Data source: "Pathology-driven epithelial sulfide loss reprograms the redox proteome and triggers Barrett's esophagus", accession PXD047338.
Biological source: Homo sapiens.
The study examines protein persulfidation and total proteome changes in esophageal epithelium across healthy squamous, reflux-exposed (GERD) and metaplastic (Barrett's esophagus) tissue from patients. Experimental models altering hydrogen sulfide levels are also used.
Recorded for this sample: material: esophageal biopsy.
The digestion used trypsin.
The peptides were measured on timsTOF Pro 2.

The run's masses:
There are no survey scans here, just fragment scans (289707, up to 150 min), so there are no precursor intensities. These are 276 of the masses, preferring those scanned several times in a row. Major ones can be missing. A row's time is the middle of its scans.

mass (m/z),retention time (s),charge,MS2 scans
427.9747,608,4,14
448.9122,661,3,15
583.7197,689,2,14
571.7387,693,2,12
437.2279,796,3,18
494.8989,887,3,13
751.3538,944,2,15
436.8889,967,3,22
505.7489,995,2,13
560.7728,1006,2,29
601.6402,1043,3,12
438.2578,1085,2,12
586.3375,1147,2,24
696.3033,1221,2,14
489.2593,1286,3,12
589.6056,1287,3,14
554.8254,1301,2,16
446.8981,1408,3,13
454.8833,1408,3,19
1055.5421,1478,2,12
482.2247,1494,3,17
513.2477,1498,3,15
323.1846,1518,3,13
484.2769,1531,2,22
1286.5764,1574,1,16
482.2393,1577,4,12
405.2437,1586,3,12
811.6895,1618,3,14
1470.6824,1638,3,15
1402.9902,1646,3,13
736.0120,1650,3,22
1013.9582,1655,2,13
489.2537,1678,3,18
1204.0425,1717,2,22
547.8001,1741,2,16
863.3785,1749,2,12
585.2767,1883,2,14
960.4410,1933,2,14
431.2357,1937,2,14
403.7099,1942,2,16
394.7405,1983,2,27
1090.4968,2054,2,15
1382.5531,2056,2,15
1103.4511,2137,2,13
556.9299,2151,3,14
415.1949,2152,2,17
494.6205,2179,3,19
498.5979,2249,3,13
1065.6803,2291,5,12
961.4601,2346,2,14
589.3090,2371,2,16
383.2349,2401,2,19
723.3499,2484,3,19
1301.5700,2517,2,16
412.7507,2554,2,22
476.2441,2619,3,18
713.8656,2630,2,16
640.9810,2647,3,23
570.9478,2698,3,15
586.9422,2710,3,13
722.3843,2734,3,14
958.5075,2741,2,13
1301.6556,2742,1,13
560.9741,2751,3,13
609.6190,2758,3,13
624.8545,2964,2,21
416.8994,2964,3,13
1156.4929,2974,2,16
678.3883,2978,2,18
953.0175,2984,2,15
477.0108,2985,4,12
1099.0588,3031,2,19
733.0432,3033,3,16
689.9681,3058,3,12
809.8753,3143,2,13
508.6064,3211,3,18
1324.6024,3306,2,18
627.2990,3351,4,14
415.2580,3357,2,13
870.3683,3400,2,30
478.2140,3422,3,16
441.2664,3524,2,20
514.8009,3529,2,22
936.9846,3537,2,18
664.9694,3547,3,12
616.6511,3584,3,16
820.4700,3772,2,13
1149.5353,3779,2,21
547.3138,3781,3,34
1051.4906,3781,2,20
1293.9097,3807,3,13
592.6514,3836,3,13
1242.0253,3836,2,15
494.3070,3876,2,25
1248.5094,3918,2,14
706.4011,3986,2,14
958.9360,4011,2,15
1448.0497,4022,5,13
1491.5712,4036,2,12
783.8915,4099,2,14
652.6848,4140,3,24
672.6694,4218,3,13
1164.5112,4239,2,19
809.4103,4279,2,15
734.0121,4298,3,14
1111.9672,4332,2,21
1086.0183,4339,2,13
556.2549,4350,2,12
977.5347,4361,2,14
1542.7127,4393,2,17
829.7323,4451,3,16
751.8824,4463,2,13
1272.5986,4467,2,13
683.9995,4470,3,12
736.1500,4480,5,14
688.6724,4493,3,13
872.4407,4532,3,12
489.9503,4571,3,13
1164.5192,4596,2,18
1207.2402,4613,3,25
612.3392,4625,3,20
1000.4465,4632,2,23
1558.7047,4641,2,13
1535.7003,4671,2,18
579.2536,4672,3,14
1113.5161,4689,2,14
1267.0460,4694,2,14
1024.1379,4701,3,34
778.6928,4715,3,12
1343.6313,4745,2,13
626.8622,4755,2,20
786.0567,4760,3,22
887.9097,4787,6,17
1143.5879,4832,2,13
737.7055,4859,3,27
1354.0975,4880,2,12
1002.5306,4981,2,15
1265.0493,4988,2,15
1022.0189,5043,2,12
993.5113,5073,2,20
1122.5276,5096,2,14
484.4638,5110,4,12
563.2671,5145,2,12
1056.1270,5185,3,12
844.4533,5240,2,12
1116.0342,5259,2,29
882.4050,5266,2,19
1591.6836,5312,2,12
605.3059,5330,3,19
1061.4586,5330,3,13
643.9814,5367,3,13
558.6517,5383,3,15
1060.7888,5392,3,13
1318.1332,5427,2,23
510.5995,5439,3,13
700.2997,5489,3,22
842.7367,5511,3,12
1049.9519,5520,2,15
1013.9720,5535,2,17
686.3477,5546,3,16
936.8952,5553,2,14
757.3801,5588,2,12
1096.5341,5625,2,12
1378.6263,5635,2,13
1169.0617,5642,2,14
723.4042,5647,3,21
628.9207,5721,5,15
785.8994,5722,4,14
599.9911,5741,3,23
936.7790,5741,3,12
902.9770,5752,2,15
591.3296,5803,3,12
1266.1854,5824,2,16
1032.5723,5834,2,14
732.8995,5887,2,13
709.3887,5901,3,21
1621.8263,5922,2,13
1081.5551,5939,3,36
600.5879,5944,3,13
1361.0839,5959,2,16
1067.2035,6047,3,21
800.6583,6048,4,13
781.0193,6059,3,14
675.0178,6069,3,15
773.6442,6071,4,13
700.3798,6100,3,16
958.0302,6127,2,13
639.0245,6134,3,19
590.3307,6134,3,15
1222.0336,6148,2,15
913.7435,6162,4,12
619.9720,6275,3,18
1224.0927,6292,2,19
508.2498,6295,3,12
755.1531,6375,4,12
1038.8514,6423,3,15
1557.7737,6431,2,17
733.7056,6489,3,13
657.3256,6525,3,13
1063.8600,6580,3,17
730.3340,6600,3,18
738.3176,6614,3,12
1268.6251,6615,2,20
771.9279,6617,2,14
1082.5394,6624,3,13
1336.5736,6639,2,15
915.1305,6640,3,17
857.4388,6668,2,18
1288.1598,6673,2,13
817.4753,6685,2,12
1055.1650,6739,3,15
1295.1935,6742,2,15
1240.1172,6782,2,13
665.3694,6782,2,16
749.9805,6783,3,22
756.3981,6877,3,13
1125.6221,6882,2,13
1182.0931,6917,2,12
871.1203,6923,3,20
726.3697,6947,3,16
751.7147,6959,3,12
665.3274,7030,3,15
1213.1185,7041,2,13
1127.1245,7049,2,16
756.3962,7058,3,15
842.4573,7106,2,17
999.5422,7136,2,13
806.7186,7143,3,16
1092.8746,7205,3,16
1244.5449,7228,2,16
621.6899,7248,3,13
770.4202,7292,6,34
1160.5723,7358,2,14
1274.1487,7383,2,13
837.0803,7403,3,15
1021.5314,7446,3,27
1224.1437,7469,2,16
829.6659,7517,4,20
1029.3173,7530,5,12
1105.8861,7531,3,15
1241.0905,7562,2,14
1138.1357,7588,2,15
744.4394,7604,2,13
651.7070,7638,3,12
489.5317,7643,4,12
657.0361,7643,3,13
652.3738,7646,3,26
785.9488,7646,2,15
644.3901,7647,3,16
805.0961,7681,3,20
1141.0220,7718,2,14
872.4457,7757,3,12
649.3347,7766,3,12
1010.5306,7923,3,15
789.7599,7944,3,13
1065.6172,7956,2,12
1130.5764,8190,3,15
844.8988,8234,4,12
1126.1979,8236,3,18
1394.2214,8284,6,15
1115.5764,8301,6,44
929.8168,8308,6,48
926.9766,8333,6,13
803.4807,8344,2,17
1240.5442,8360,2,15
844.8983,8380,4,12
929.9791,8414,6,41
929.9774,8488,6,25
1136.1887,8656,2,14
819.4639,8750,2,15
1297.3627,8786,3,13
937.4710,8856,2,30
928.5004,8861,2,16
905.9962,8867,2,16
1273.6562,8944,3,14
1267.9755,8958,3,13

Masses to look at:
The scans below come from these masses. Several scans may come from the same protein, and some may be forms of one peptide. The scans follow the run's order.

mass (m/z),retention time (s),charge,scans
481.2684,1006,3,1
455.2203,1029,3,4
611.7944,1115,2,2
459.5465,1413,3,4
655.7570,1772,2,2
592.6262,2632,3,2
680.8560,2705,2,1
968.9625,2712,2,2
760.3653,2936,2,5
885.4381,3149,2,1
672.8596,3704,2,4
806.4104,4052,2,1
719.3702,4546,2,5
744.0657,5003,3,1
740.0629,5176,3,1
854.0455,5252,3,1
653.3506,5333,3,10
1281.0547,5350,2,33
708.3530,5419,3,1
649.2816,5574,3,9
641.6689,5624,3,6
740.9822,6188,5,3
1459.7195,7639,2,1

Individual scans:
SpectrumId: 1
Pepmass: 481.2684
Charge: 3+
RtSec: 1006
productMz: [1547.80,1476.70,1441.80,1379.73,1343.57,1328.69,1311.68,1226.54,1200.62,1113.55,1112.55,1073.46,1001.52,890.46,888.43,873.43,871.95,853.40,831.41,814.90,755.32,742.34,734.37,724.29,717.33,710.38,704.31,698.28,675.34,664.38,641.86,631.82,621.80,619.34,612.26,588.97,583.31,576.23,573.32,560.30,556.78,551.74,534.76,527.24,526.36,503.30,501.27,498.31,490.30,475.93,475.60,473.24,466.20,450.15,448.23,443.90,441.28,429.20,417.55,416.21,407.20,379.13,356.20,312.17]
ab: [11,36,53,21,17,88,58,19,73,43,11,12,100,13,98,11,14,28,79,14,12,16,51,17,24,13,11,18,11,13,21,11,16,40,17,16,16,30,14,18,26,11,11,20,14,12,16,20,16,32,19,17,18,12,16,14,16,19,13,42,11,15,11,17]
Candidate peptides:
  LKAQLGPDESKQK, confident
Peak labels: 407.20 y7-18(2+), 416.21 y7(2+), 441.28 b4, 475.60 precursor-17(3+), 490.30 y4, 501.27 y9(2+), 556.78 y10-17(2+), 619.34 y5, 717.33 y6-17, 734.37 y6, 831.41 y7, 888.43 y8, 1001.52 y9, 1112.55 y10-17, 1200.62 y11, 1311.68 y12-17, 1441.80 precursor

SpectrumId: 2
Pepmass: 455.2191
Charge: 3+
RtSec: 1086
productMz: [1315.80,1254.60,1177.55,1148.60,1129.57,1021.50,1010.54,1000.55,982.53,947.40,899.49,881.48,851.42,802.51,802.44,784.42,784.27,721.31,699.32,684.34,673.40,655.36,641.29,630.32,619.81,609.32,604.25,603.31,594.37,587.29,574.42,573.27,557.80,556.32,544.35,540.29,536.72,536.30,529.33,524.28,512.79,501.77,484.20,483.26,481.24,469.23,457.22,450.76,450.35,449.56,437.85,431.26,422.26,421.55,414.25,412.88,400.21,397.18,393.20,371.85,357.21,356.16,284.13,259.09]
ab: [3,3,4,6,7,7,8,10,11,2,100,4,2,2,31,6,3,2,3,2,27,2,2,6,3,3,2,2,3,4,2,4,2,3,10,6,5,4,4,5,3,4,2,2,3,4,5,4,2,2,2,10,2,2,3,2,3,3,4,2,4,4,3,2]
Candidate peptides:
  SEM[+15.9949]TPEELQKR, confident
Peak labels: 259.09 internal EE, 414.25 y3-17, 469.23 internal PEEL, 544.35 y4, 673.40 y5, 802.44 y6, 881.48 y7-18, 899.49 y7, 982.53 y8-18, 1129.57 y9-18

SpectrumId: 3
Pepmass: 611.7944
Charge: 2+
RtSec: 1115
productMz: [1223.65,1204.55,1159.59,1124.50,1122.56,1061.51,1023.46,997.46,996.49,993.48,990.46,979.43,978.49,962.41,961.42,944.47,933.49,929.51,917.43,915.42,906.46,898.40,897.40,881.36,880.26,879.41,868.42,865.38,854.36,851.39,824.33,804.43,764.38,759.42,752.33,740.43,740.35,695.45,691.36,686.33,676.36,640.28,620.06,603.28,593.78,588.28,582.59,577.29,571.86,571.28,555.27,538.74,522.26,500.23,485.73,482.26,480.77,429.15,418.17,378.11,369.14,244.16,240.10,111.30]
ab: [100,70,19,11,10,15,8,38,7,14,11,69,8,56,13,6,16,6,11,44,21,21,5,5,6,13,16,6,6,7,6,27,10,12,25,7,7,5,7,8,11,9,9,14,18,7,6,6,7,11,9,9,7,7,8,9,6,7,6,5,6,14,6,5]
Candidate peptides:
  QTSM[+15.9949]FPRDPK, confident
Peak labels: 244.16 y2, 538.74 b9(2+), 603.28 precursor-17(2+), 759.42 y6, 906.46 y7, 915.42 b8-64, 961.42 b8-18, 962.41 b8-17, 979.43 b8, 993.48 y8

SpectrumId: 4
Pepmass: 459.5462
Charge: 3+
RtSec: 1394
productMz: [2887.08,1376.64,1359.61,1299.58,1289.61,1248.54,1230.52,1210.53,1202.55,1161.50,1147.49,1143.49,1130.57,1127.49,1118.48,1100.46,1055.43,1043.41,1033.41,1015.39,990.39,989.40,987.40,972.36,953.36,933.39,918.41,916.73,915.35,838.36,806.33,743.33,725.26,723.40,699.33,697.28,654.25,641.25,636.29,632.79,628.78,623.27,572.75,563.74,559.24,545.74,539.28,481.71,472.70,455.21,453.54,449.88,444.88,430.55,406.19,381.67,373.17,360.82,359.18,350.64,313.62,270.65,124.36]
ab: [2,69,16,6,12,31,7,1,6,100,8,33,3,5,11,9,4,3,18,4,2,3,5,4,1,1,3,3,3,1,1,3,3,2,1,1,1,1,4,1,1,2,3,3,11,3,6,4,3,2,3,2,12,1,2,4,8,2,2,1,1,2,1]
Candidate peptides:
  KSQDM[+15.9949]HDERSK, possible
Peak labels: 453.54 precursor-18(3+), 563.74 b9-17(2+), 918.41 y7, 1143.49 b9, 1161.50 y9, 1230.52 b10, 1248.54 y10, 1376.64 precursor

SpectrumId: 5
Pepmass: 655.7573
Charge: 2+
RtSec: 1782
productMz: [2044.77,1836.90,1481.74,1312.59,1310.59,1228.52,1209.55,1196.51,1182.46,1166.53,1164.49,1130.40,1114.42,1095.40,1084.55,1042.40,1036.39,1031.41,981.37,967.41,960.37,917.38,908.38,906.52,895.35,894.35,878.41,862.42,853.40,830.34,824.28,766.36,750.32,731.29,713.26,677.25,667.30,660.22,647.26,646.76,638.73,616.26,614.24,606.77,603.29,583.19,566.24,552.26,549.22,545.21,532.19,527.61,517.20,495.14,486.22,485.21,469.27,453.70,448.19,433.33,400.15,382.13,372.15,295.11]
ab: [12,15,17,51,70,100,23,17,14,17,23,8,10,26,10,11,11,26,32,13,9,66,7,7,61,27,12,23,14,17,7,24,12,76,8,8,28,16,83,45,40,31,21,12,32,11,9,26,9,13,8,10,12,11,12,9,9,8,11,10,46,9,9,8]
Candidate peptides:
  QSNSYDM[+15.9949]FM[+15.9949]R, confident
Peak labels: 400.15 b4-17, 552.26 y4-64, 616.26 y4, 646.76 precursor-18(2+), 647.26 precursor-17(2+), 677.25 b6-18, 731.29 y5, 824.28 b7-18, 894.35 y6, 981.37 y7, 1182.46 y9

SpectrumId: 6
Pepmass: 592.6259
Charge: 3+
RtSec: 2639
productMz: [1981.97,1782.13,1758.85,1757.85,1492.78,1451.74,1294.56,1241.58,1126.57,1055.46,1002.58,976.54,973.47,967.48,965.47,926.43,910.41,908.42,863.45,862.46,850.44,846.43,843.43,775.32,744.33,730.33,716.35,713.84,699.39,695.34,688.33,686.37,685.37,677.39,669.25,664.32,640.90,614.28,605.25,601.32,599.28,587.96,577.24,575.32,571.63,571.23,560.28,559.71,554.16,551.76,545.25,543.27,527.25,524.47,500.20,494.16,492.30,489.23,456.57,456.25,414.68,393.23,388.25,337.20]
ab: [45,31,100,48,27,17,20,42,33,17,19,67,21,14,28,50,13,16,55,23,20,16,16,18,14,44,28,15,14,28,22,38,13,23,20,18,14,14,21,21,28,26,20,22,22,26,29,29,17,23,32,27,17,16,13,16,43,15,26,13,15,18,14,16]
Candidate peptides:
  RVHVTQEDFEM[+15.9949]AVAK, confident
Peak labels: 388.25 y4, 393.23 b3, 492.30 b4, 664.32 y6, 730.33 b12(2+), 850.44 b7, 908.42 y8-18, 926.43 y8, 965.47 b8, 1055.46 y9, 1241.58 b10

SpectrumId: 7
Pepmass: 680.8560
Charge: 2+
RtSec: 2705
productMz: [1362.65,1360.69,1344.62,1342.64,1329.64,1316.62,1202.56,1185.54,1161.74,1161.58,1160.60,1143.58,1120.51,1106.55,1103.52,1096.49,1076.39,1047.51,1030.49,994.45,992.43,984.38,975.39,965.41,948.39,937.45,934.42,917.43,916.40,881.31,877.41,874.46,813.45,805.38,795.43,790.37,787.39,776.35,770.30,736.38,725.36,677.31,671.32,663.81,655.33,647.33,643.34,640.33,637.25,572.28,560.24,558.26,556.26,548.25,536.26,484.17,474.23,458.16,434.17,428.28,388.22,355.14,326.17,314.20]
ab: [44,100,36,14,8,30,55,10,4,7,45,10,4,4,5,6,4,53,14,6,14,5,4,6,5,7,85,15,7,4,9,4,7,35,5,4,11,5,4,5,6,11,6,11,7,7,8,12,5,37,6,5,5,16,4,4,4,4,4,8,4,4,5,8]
Candidate peptides:
  TVIIEQSW[+15.9949]GSPK, likely
  TVIIEQSWGSP[+15.9949]K, unlikely
Localization is not certain.
Peak labels (first sequence): 314.20 b3, 388.22 y4, 434.17 internal SW[+15.9949]GS, 572.28 y5-18, 677.31 y6, 805.38 y7, 916.40 y8-18, 934.42 y8, 1030.49 y9-17, 1047.51 y9, 1143.58 y10-17, 1160.60 y10

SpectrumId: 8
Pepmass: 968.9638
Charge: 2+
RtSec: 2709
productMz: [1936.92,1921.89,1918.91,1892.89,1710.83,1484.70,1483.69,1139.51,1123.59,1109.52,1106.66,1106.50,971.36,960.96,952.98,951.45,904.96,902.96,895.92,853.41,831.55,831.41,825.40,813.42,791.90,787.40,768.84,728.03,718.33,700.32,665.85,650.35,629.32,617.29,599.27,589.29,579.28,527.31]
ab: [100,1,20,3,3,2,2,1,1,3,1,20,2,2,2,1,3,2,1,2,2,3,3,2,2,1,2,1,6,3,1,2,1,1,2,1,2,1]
Candidate peptides:
  EPQVYTLPPSREEM[+31.9898]TK, unlikely
Peak labels: 617.29 b5, 700.32 b6-18, 718.33 b6, 791.90 y13(2+), 813.42 b7-18, 831.41 b7, 895.92 b15(2+), 1106.50 y9, 1483.69 y12, 1484.70 y12 isotope, 1710.83 y14, 1936.92 precursor

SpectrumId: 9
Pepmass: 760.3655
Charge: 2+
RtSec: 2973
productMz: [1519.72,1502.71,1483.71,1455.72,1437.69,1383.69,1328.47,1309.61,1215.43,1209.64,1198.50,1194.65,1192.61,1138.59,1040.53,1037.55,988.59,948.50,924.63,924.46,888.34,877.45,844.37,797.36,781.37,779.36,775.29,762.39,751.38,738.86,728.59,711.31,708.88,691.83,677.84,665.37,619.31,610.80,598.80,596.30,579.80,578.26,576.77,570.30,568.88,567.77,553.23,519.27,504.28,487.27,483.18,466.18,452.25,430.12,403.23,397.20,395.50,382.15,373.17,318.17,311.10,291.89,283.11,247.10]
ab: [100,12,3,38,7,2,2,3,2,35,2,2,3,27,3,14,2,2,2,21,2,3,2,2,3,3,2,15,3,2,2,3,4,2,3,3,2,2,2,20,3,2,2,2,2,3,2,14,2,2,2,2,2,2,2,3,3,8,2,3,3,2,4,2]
Candidate peptides:
  M[+15.9949]YATIYELKEDK, probable
Peak labels: 247.10 b2-64, 283.11 a2, 311.10 b2, 373.17 y3-18, 483.18 b4, 519.27 y4, 578.26 b5-18, 677.84 y11-18(2+), 924.46 y7, 1037.55 y8, 1138.59 y9, 1192.61 y10-17, 1209.64 y10, 1309.61 b11-64, 1519.72 precursor

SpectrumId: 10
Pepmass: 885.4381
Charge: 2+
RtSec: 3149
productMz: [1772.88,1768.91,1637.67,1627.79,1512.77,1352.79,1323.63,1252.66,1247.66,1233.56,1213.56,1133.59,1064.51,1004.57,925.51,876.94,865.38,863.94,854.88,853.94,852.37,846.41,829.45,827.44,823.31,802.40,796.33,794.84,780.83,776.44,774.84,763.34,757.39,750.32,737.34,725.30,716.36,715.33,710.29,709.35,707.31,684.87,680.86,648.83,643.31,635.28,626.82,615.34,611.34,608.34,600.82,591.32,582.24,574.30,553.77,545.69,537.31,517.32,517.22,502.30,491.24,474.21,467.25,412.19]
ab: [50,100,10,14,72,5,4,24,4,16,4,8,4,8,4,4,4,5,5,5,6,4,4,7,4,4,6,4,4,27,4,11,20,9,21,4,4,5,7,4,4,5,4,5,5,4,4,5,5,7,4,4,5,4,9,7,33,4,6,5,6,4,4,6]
Candidate peptides:
  AADPGPGAELDPAAPPPAR, probable
Peak labels: 412.19 b5, 537.31 y5, 591.32 y6-17, 776.44 y8, 876.94 precursor-17(2+), 1004.57 y10, 1133.59 y11, 1233.56 b14, 1512.77 y16, 1627.79 y17

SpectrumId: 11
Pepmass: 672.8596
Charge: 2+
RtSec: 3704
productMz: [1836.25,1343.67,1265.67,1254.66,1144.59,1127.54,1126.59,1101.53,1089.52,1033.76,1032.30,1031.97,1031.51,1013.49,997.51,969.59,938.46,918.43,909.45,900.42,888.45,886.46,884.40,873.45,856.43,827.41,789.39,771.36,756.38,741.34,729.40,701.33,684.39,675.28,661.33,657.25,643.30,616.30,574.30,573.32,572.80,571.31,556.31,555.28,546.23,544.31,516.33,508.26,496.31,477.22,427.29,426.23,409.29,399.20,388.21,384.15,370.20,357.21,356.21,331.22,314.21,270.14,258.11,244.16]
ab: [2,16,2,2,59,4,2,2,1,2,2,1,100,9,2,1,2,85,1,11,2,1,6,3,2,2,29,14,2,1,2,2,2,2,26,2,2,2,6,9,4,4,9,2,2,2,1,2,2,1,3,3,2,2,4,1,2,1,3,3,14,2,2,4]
Candidate peptides:
  TVIIEQSWGSPK, confident
Peak labels: 244.16 y2, 258.11 internal EQ, 314.21 b3, 370.20 y4-18, 427.29 b4, 572.80 y10(2+), 574.30 y5, 661.33 y6, 684.39 b6, 789.39 y7, 900.42 y8-18, 918.43 y8, 1031.51 y9, 1126.59 y10-18, 1144.59 y10

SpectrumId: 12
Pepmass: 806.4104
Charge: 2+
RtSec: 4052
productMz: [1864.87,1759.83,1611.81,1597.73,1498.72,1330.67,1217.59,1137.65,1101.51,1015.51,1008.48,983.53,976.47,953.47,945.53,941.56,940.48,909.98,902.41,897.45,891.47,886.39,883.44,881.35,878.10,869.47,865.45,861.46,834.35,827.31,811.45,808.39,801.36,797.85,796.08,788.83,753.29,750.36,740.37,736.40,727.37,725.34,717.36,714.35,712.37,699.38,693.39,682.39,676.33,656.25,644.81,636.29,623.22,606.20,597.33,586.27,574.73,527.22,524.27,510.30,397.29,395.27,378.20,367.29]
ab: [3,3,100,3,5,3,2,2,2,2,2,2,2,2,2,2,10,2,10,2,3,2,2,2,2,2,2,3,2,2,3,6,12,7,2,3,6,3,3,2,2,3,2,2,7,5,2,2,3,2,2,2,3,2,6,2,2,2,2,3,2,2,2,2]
Candidate peptides:
  IPALDSLTPANEDQK, confident
Peak labels: 395.27 b4, 510.30 b5, 597.33 b6, 801.36 y7, 811.45 b8, 902.41 y8, 1015.51 y9, 1330.67 y12, 1498.72 y14

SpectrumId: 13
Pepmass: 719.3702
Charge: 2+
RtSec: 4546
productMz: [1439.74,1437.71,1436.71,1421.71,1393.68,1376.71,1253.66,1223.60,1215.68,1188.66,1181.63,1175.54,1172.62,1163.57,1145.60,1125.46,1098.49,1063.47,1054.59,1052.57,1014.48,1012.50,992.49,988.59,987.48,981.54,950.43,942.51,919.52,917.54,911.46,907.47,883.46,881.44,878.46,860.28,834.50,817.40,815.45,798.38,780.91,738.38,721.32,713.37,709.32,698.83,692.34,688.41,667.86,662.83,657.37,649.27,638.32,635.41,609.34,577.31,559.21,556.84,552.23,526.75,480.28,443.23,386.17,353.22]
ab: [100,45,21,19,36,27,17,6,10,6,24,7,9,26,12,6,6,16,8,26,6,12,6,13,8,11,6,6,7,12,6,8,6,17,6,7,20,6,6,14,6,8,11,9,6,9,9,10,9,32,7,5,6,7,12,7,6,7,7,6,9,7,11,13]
Candidate peptides:
  NAAEAM[+15.9949]LLQLGYK, probable
Peak labels: 386.17 b4, 480.28 y4, 834.50 y7, 917.54 y8-64, 981.54 y8, 1052.57 y9, 1181.63 y10, 1188.66 y11-64

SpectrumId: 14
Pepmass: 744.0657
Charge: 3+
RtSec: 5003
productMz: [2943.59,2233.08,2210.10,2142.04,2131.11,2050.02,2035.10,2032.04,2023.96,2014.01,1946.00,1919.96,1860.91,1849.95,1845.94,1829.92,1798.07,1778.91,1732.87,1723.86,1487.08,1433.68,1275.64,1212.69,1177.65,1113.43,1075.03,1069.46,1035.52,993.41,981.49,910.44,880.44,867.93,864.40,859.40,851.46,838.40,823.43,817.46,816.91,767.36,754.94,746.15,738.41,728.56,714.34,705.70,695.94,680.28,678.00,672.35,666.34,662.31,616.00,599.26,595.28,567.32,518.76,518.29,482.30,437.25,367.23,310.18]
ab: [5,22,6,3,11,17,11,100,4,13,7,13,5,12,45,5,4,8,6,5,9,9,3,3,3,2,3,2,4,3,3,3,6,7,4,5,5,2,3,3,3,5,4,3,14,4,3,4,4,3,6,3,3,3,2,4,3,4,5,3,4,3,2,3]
Candidate peptides:
  VVSVLTVVHQDW[+15.9949]LNGKEYK, possible
Peak labels: 310.18 y2, 367.23 b4-18, 437.25 internal TVVH, 518.76 y8-17(2+), 567.32 y4, 738.41 precursor-17(3+), 823.43 b15-18(2+), 851.46 y7, 1035.52 y8-18, 1177.65 b11, 1433.68 y11, 1732.87 y14, 1845.94 y15, 2014.01 y17-18, 2032.04 y17, 2131.11 y18

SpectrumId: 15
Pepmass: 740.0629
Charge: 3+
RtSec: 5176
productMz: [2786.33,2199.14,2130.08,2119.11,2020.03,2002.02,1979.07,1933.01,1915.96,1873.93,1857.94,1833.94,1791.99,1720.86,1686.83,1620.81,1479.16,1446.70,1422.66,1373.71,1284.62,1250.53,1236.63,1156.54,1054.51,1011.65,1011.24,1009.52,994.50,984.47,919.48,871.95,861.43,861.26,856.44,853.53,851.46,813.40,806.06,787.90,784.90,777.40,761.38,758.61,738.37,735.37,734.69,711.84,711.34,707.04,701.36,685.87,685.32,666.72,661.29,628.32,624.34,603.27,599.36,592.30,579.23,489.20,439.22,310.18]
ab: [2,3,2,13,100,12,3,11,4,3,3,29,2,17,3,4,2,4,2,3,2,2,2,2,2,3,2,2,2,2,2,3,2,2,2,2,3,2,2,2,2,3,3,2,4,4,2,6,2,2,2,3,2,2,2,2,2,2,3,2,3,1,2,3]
Candidate peptides:
  VVSVLTVVHQDW[+3.9949]LNGKEYK, probable
Peak labels: 310.18 y2, 439.22 y3, 624.34 y5, 707.04 y18(3+), 711.34 y11(2+), 738.37 y6, 851.46 y7, 1284.62 y10, 1720.86 y14, 1833.94 y15, 1915.96 y16-17, 1933.01 y16, 2002.02 y17-18, 2020.03 y17, 2119.11 y18

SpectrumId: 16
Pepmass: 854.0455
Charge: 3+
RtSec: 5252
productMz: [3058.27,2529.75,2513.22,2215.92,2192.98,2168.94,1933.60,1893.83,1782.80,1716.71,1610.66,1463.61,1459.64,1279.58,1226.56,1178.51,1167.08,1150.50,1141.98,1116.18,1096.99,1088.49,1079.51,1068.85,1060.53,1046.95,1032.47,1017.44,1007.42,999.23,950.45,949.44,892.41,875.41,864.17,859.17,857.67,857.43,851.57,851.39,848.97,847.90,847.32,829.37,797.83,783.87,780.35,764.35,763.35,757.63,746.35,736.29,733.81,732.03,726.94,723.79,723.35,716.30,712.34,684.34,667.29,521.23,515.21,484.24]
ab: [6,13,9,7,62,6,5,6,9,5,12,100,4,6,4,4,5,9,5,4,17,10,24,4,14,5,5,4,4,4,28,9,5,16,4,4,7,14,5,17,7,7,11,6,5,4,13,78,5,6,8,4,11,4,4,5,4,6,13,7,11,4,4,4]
Candidate peptides:
  GFYPSDISVEWESNGQPENNYK, probable
Peak labels: 521.23 y4-17, 746.35 y6-18, 764.35 y6, 780.35 b7, 797.83 y13(2+), 892.41 y7, 949.44 y8, 1088.49 y19-17(2+), 1096.99 y19(2+), 1150.50 y10, 1178.51 y20(2+), 1279.58 y11, 1893.83 b17, 2192.98 y19

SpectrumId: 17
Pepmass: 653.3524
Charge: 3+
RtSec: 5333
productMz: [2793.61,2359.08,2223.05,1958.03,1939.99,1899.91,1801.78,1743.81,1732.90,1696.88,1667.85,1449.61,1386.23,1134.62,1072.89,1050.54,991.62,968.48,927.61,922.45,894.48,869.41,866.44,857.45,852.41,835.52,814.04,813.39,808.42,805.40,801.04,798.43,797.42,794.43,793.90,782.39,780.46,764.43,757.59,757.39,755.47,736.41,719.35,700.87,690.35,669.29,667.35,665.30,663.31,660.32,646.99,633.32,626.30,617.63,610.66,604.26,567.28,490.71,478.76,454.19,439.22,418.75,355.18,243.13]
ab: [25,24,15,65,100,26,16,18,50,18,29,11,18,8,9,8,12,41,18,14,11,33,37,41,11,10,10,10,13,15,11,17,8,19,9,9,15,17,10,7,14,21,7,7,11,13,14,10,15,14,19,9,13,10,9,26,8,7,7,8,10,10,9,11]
Candidate peptides:
  ILPNKVDPLVSLM[+15.9949]M[+15.9949]VEK, probable
Peak labels: 669.29 y5, 780.46 b7, 782.39 y6, 857.45 y15-18(2+), 866.44 y15(2+), 869.41 y7, 968.48 y8

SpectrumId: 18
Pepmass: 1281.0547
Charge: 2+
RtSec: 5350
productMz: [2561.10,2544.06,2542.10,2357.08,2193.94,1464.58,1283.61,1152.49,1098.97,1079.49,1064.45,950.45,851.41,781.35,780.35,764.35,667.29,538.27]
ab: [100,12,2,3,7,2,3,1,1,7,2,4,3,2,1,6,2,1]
Relative to scan 16, this peptide measures about 0.98 Da heavier. Shared peaks include scan 16's b7 and y6. Shifted by that mass: that scan's y19 to 2193.94.
Candidate peptides:
  GFYPSDISVEWESN[+0.9840]GQPENNYK, probable
Peak labels: 667.29 y5, 764.35 y6, 780.35 b7, 1064.45 y9, 2193.94 y19, 2561.10 precursor

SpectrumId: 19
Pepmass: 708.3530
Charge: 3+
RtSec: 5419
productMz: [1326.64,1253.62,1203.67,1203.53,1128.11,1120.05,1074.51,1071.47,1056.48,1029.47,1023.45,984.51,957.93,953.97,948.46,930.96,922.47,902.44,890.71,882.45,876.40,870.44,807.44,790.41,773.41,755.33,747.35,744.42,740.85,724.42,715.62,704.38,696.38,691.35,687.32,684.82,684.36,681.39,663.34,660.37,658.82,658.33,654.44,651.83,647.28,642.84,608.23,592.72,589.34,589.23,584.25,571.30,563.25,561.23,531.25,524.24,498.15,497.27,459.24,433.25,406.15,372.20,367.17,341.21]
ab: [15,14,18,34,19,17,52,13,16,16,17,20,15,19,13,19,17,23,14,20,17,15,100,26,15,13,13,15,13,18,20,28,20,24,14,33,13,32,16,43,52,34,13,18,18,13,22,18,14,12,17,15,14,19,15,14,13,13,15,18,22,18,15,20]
Candidate peptides:
  YVLHM[+15.9949]IEDGEIFASINQK, probable
Peak labels: 589.34 y5, 658.82 b11(2+), 660.37 y6, 773.41 b6, 790.41 y7-17, 807.44 y7, 902.44 b7, 930.96 y16(2+), 1056.48 b9-18, 1074.51 b9, 1203.53 b10

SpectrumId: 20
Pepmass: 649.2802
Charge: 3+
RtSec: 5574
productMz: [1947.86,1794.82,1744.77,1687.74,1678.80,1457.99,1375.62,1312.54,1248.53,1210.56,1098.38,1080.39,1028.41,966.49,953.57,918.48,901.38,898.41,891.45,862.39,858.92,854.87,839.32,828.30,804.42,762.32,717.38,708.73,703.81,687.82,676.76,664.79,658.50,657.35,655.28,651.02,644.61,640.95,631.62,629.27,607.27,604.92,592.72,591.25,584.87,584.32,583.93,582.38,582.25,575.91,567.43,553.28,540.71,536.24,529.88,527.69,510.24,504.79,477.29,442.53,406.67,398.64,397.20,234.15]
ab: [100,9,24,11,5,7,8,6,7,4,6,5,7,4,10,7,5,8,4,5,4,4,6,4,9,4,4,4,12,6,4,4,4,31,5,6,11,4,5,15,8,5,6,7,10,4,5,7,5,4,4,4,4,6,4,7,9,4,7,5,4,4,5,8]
Candidate peptides:
  TTPPM[+15.9949]LDSDGSFFLYSK plus an aluminium ion in place of three protons (+23.958 Da), site not determined, unlikely
  TTPP[+15.9949]MLDSDGSFFLYSK with an aluminium ion in place of three protons (+23.958 Da); the site is not settled, unlikely
  TTP[+15.9949]PMLDSDGSFFLYSK plus an aluminium ion in place of three protons (+23.958 Da), site not determined, unlikely
Localization is not certain.
Peak labels (first sequence): 234.15 y2, 397.20 b4, 657.35 y5, 804.42 y6, 891.45 y7

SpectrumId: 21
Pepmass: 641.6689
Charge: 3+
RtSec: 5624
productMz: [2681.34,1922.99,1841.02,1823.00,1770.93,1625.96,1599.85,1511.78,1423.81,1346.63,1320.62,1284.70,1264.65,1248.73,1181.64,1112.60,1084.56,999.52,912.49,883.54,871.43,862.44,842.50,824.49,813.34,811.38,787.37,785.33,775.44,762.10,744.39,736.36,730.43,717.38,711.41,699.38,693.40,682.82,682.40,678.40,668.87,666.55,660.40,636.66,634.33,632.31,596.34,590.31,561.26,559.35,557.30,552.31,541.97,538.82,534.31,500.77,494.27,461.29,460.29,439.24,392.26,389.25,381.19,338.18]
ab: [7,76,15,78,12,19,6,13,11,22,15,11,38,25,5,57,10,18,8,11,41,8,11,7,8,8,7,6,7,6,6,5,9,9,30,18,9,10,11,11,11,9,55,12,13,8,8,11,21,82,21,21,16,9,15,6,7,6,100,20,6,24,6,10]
Candidate peptides:
  VSALLTPAEQTGT[+79.9663]WKLK, unlikely
Peak labels: 1320.62 y11-18, 1922.99 precursor

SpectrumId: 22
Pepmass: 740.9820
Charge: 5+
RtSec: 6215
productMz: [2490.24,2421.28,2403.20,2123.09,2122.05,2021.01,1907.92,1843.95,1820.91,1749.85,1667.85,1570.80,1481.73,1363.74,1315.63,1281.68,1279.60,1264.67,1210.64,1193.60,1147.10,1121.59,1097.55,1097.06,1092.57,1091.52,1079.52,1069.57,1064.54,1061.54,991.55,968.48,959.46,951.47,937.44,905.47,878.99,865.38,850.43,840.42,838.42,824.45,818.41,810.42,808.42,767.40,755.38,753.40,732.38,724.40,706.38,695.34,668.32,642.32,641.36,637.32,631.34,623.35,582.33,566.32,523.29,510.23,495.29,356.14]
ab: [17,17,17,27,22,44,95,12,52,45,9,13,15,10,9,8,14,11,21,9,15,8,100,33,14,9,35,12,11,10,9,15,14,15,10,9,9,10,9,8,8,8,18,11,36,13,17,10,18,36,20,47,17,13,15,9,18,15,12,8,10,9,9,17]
Candidate peptides:
  QSKPVTTPEEIAQVATISAN[+0.9840]GDKEIGNIISDAM[+15.9949]KK, possible
  QSKPVTTPEEIAQVATISANGDKEIGN[+0.9840]IISDAM[+15.9949]KK, unlikely
Localization is not certain.
Peak labels (first sequence): 356.14 internal PEE, 523.29 b5-17, 623.35 b6-18, 631.34 y6-64, 641.36 b6, 668.32 internal PEEIAQ, 695.34 y6, 724.40 b7-18, 808.42 y7, 951.47 b9-17, 1061.54 y20(2+), 1079.52 b10-18, 1092.57 y10, 1097.06 y21(2+), 1097.55 b10, 1193.60 b11-17, 1210.64 b11, 1281.68 b12, 1749.85 y16, 1820.91 y17, 1907.92 y18, 2021.01 y19, 2122.05 y20, 2403.20 y23-17

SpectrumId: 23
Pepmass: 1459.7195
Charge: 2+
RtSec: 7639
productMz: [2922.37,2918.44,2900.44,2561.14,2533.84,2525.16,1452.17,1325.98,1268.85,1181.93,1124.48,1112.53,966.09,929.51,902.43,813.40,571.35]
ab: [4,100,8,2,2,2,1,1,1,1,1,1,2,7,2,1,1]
Candidate peptides:
  SGVISDTELQQALSN[+0.9840]GTWTPFNPVTVR, possible
Peak labels: 571.35 y5, 902.43 b9, 929.51 y8, 2918.44 precursor

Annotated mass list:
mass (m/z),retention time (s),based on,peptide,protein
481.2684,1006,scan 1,LKAQLGPDESKQK,HARS1
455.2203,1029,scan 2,SEM[+15.9949]TPEELQKR,SNRPD2
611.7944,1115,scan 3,QTSM[+15.9949]FPRDPK,DARS1
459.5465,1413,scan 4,KSQDM[+15.9949]HDERSK (uncertain),"RABGAP1L, if the peptide is right"
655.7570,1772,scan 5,QSNSYDM[+15.9949]FM[+15.9949]R,DARS1
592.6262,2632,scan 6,RVHVTQEDFEM[+15.9949]AVAK,PSMC5
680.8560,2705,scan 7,TVIIEQSW[+15.9949]GSPK (uncertain),"HSPD1, if the peptide is right"
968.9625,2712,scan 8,EPQVYTLPPSREEM[+31.9898]TK (only a guess),"IGHG2 (or a close relative), if the peptide is right"
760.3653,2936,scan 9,M[+15.9949]YATIYELKEDK,LCN2
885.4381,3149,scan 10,AADPGPGAELDPAAPPPAR,PPP1R12C
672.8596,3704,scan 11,TVIIEQSWGSPK,HSPD1
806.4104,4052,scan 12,IPALDSLTPANEDQK,HSPD1
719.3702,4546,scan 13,NAAEAM[+15.9949]LLQLGYK,STAU2
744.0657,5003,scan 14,VVSVLTVVHQDW[+15.9949]LNGKEYK (uncertain),"IGHG2, if the peptide is right"
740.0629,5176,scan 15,VVSVLTVVHQDW[+3.9949]LNGKEYK,IGHG2
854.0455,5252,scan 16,GFYPSDISVEWESNGQPENNYK,IGHG2
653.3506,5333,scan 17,ILPNKVDPLVSLM[+15.9949]M[+15.9949]VEK,PSMC5
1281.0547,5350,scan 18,GFYPSDISVEWESN[+0.9840]GQPENNYK,IGHG2
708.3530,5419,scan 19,YVLHM[+15.9949]IEDGEIFASINQK,COPS3
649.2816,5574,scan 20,TTPPM[+15.9949]LDSDGSFFLYSK with an aluminium ion in place of three protons (+23.958 Da) (unlocalised) (only a guess),"IGHG2 (or a close relative), if the peptide is right"
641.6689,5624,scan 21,VSALLTPAEQTGT[+79.9663]WKLK (only a guess),-
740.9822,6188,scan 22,QSKPVTTPEEIAQVATISAN[+0.9840]GDKEIGNIISDAM[+15.9949]KK (uncertain),"HSPD1, if the peptide is right"
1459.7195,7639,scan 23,SGVISDTELQQALSN[+0.9840]GTWTPFNPVTVR (only a guess),"PDCD6, if the peptide is right"

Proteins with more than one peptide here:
- Scans 3 and 5: 2 peptides of Aspartate--tRNA ligase, cytoplasmic (DARS1, P14868). These scans cover residues 412-421 and 488-497 of its 501 residues.
- Scans 6 and 17: 2 peptides of 26S proteasome regulatory subunit 8 (PSMC5, P62195). These scans cover residues 126-142 and 375-389 of its 406 residues.
- Scans 11 and 12: 2 peptides of 60 kDa heat shock protein, mitochondrial (HSPD1, P10809). These scans cover residues 61-72 and 448-462 of its 573 residues. Scans 7 and 22 may belong here too.
- Scans 15, 16 and 18: 2 peptides of Immunoglobulin heavy constant gamma 2 (IGHG2, P01859). These scans cover residues 181-199 and 250-271 of its 395 residues. Scans 8, 14 and 20 may belong here too.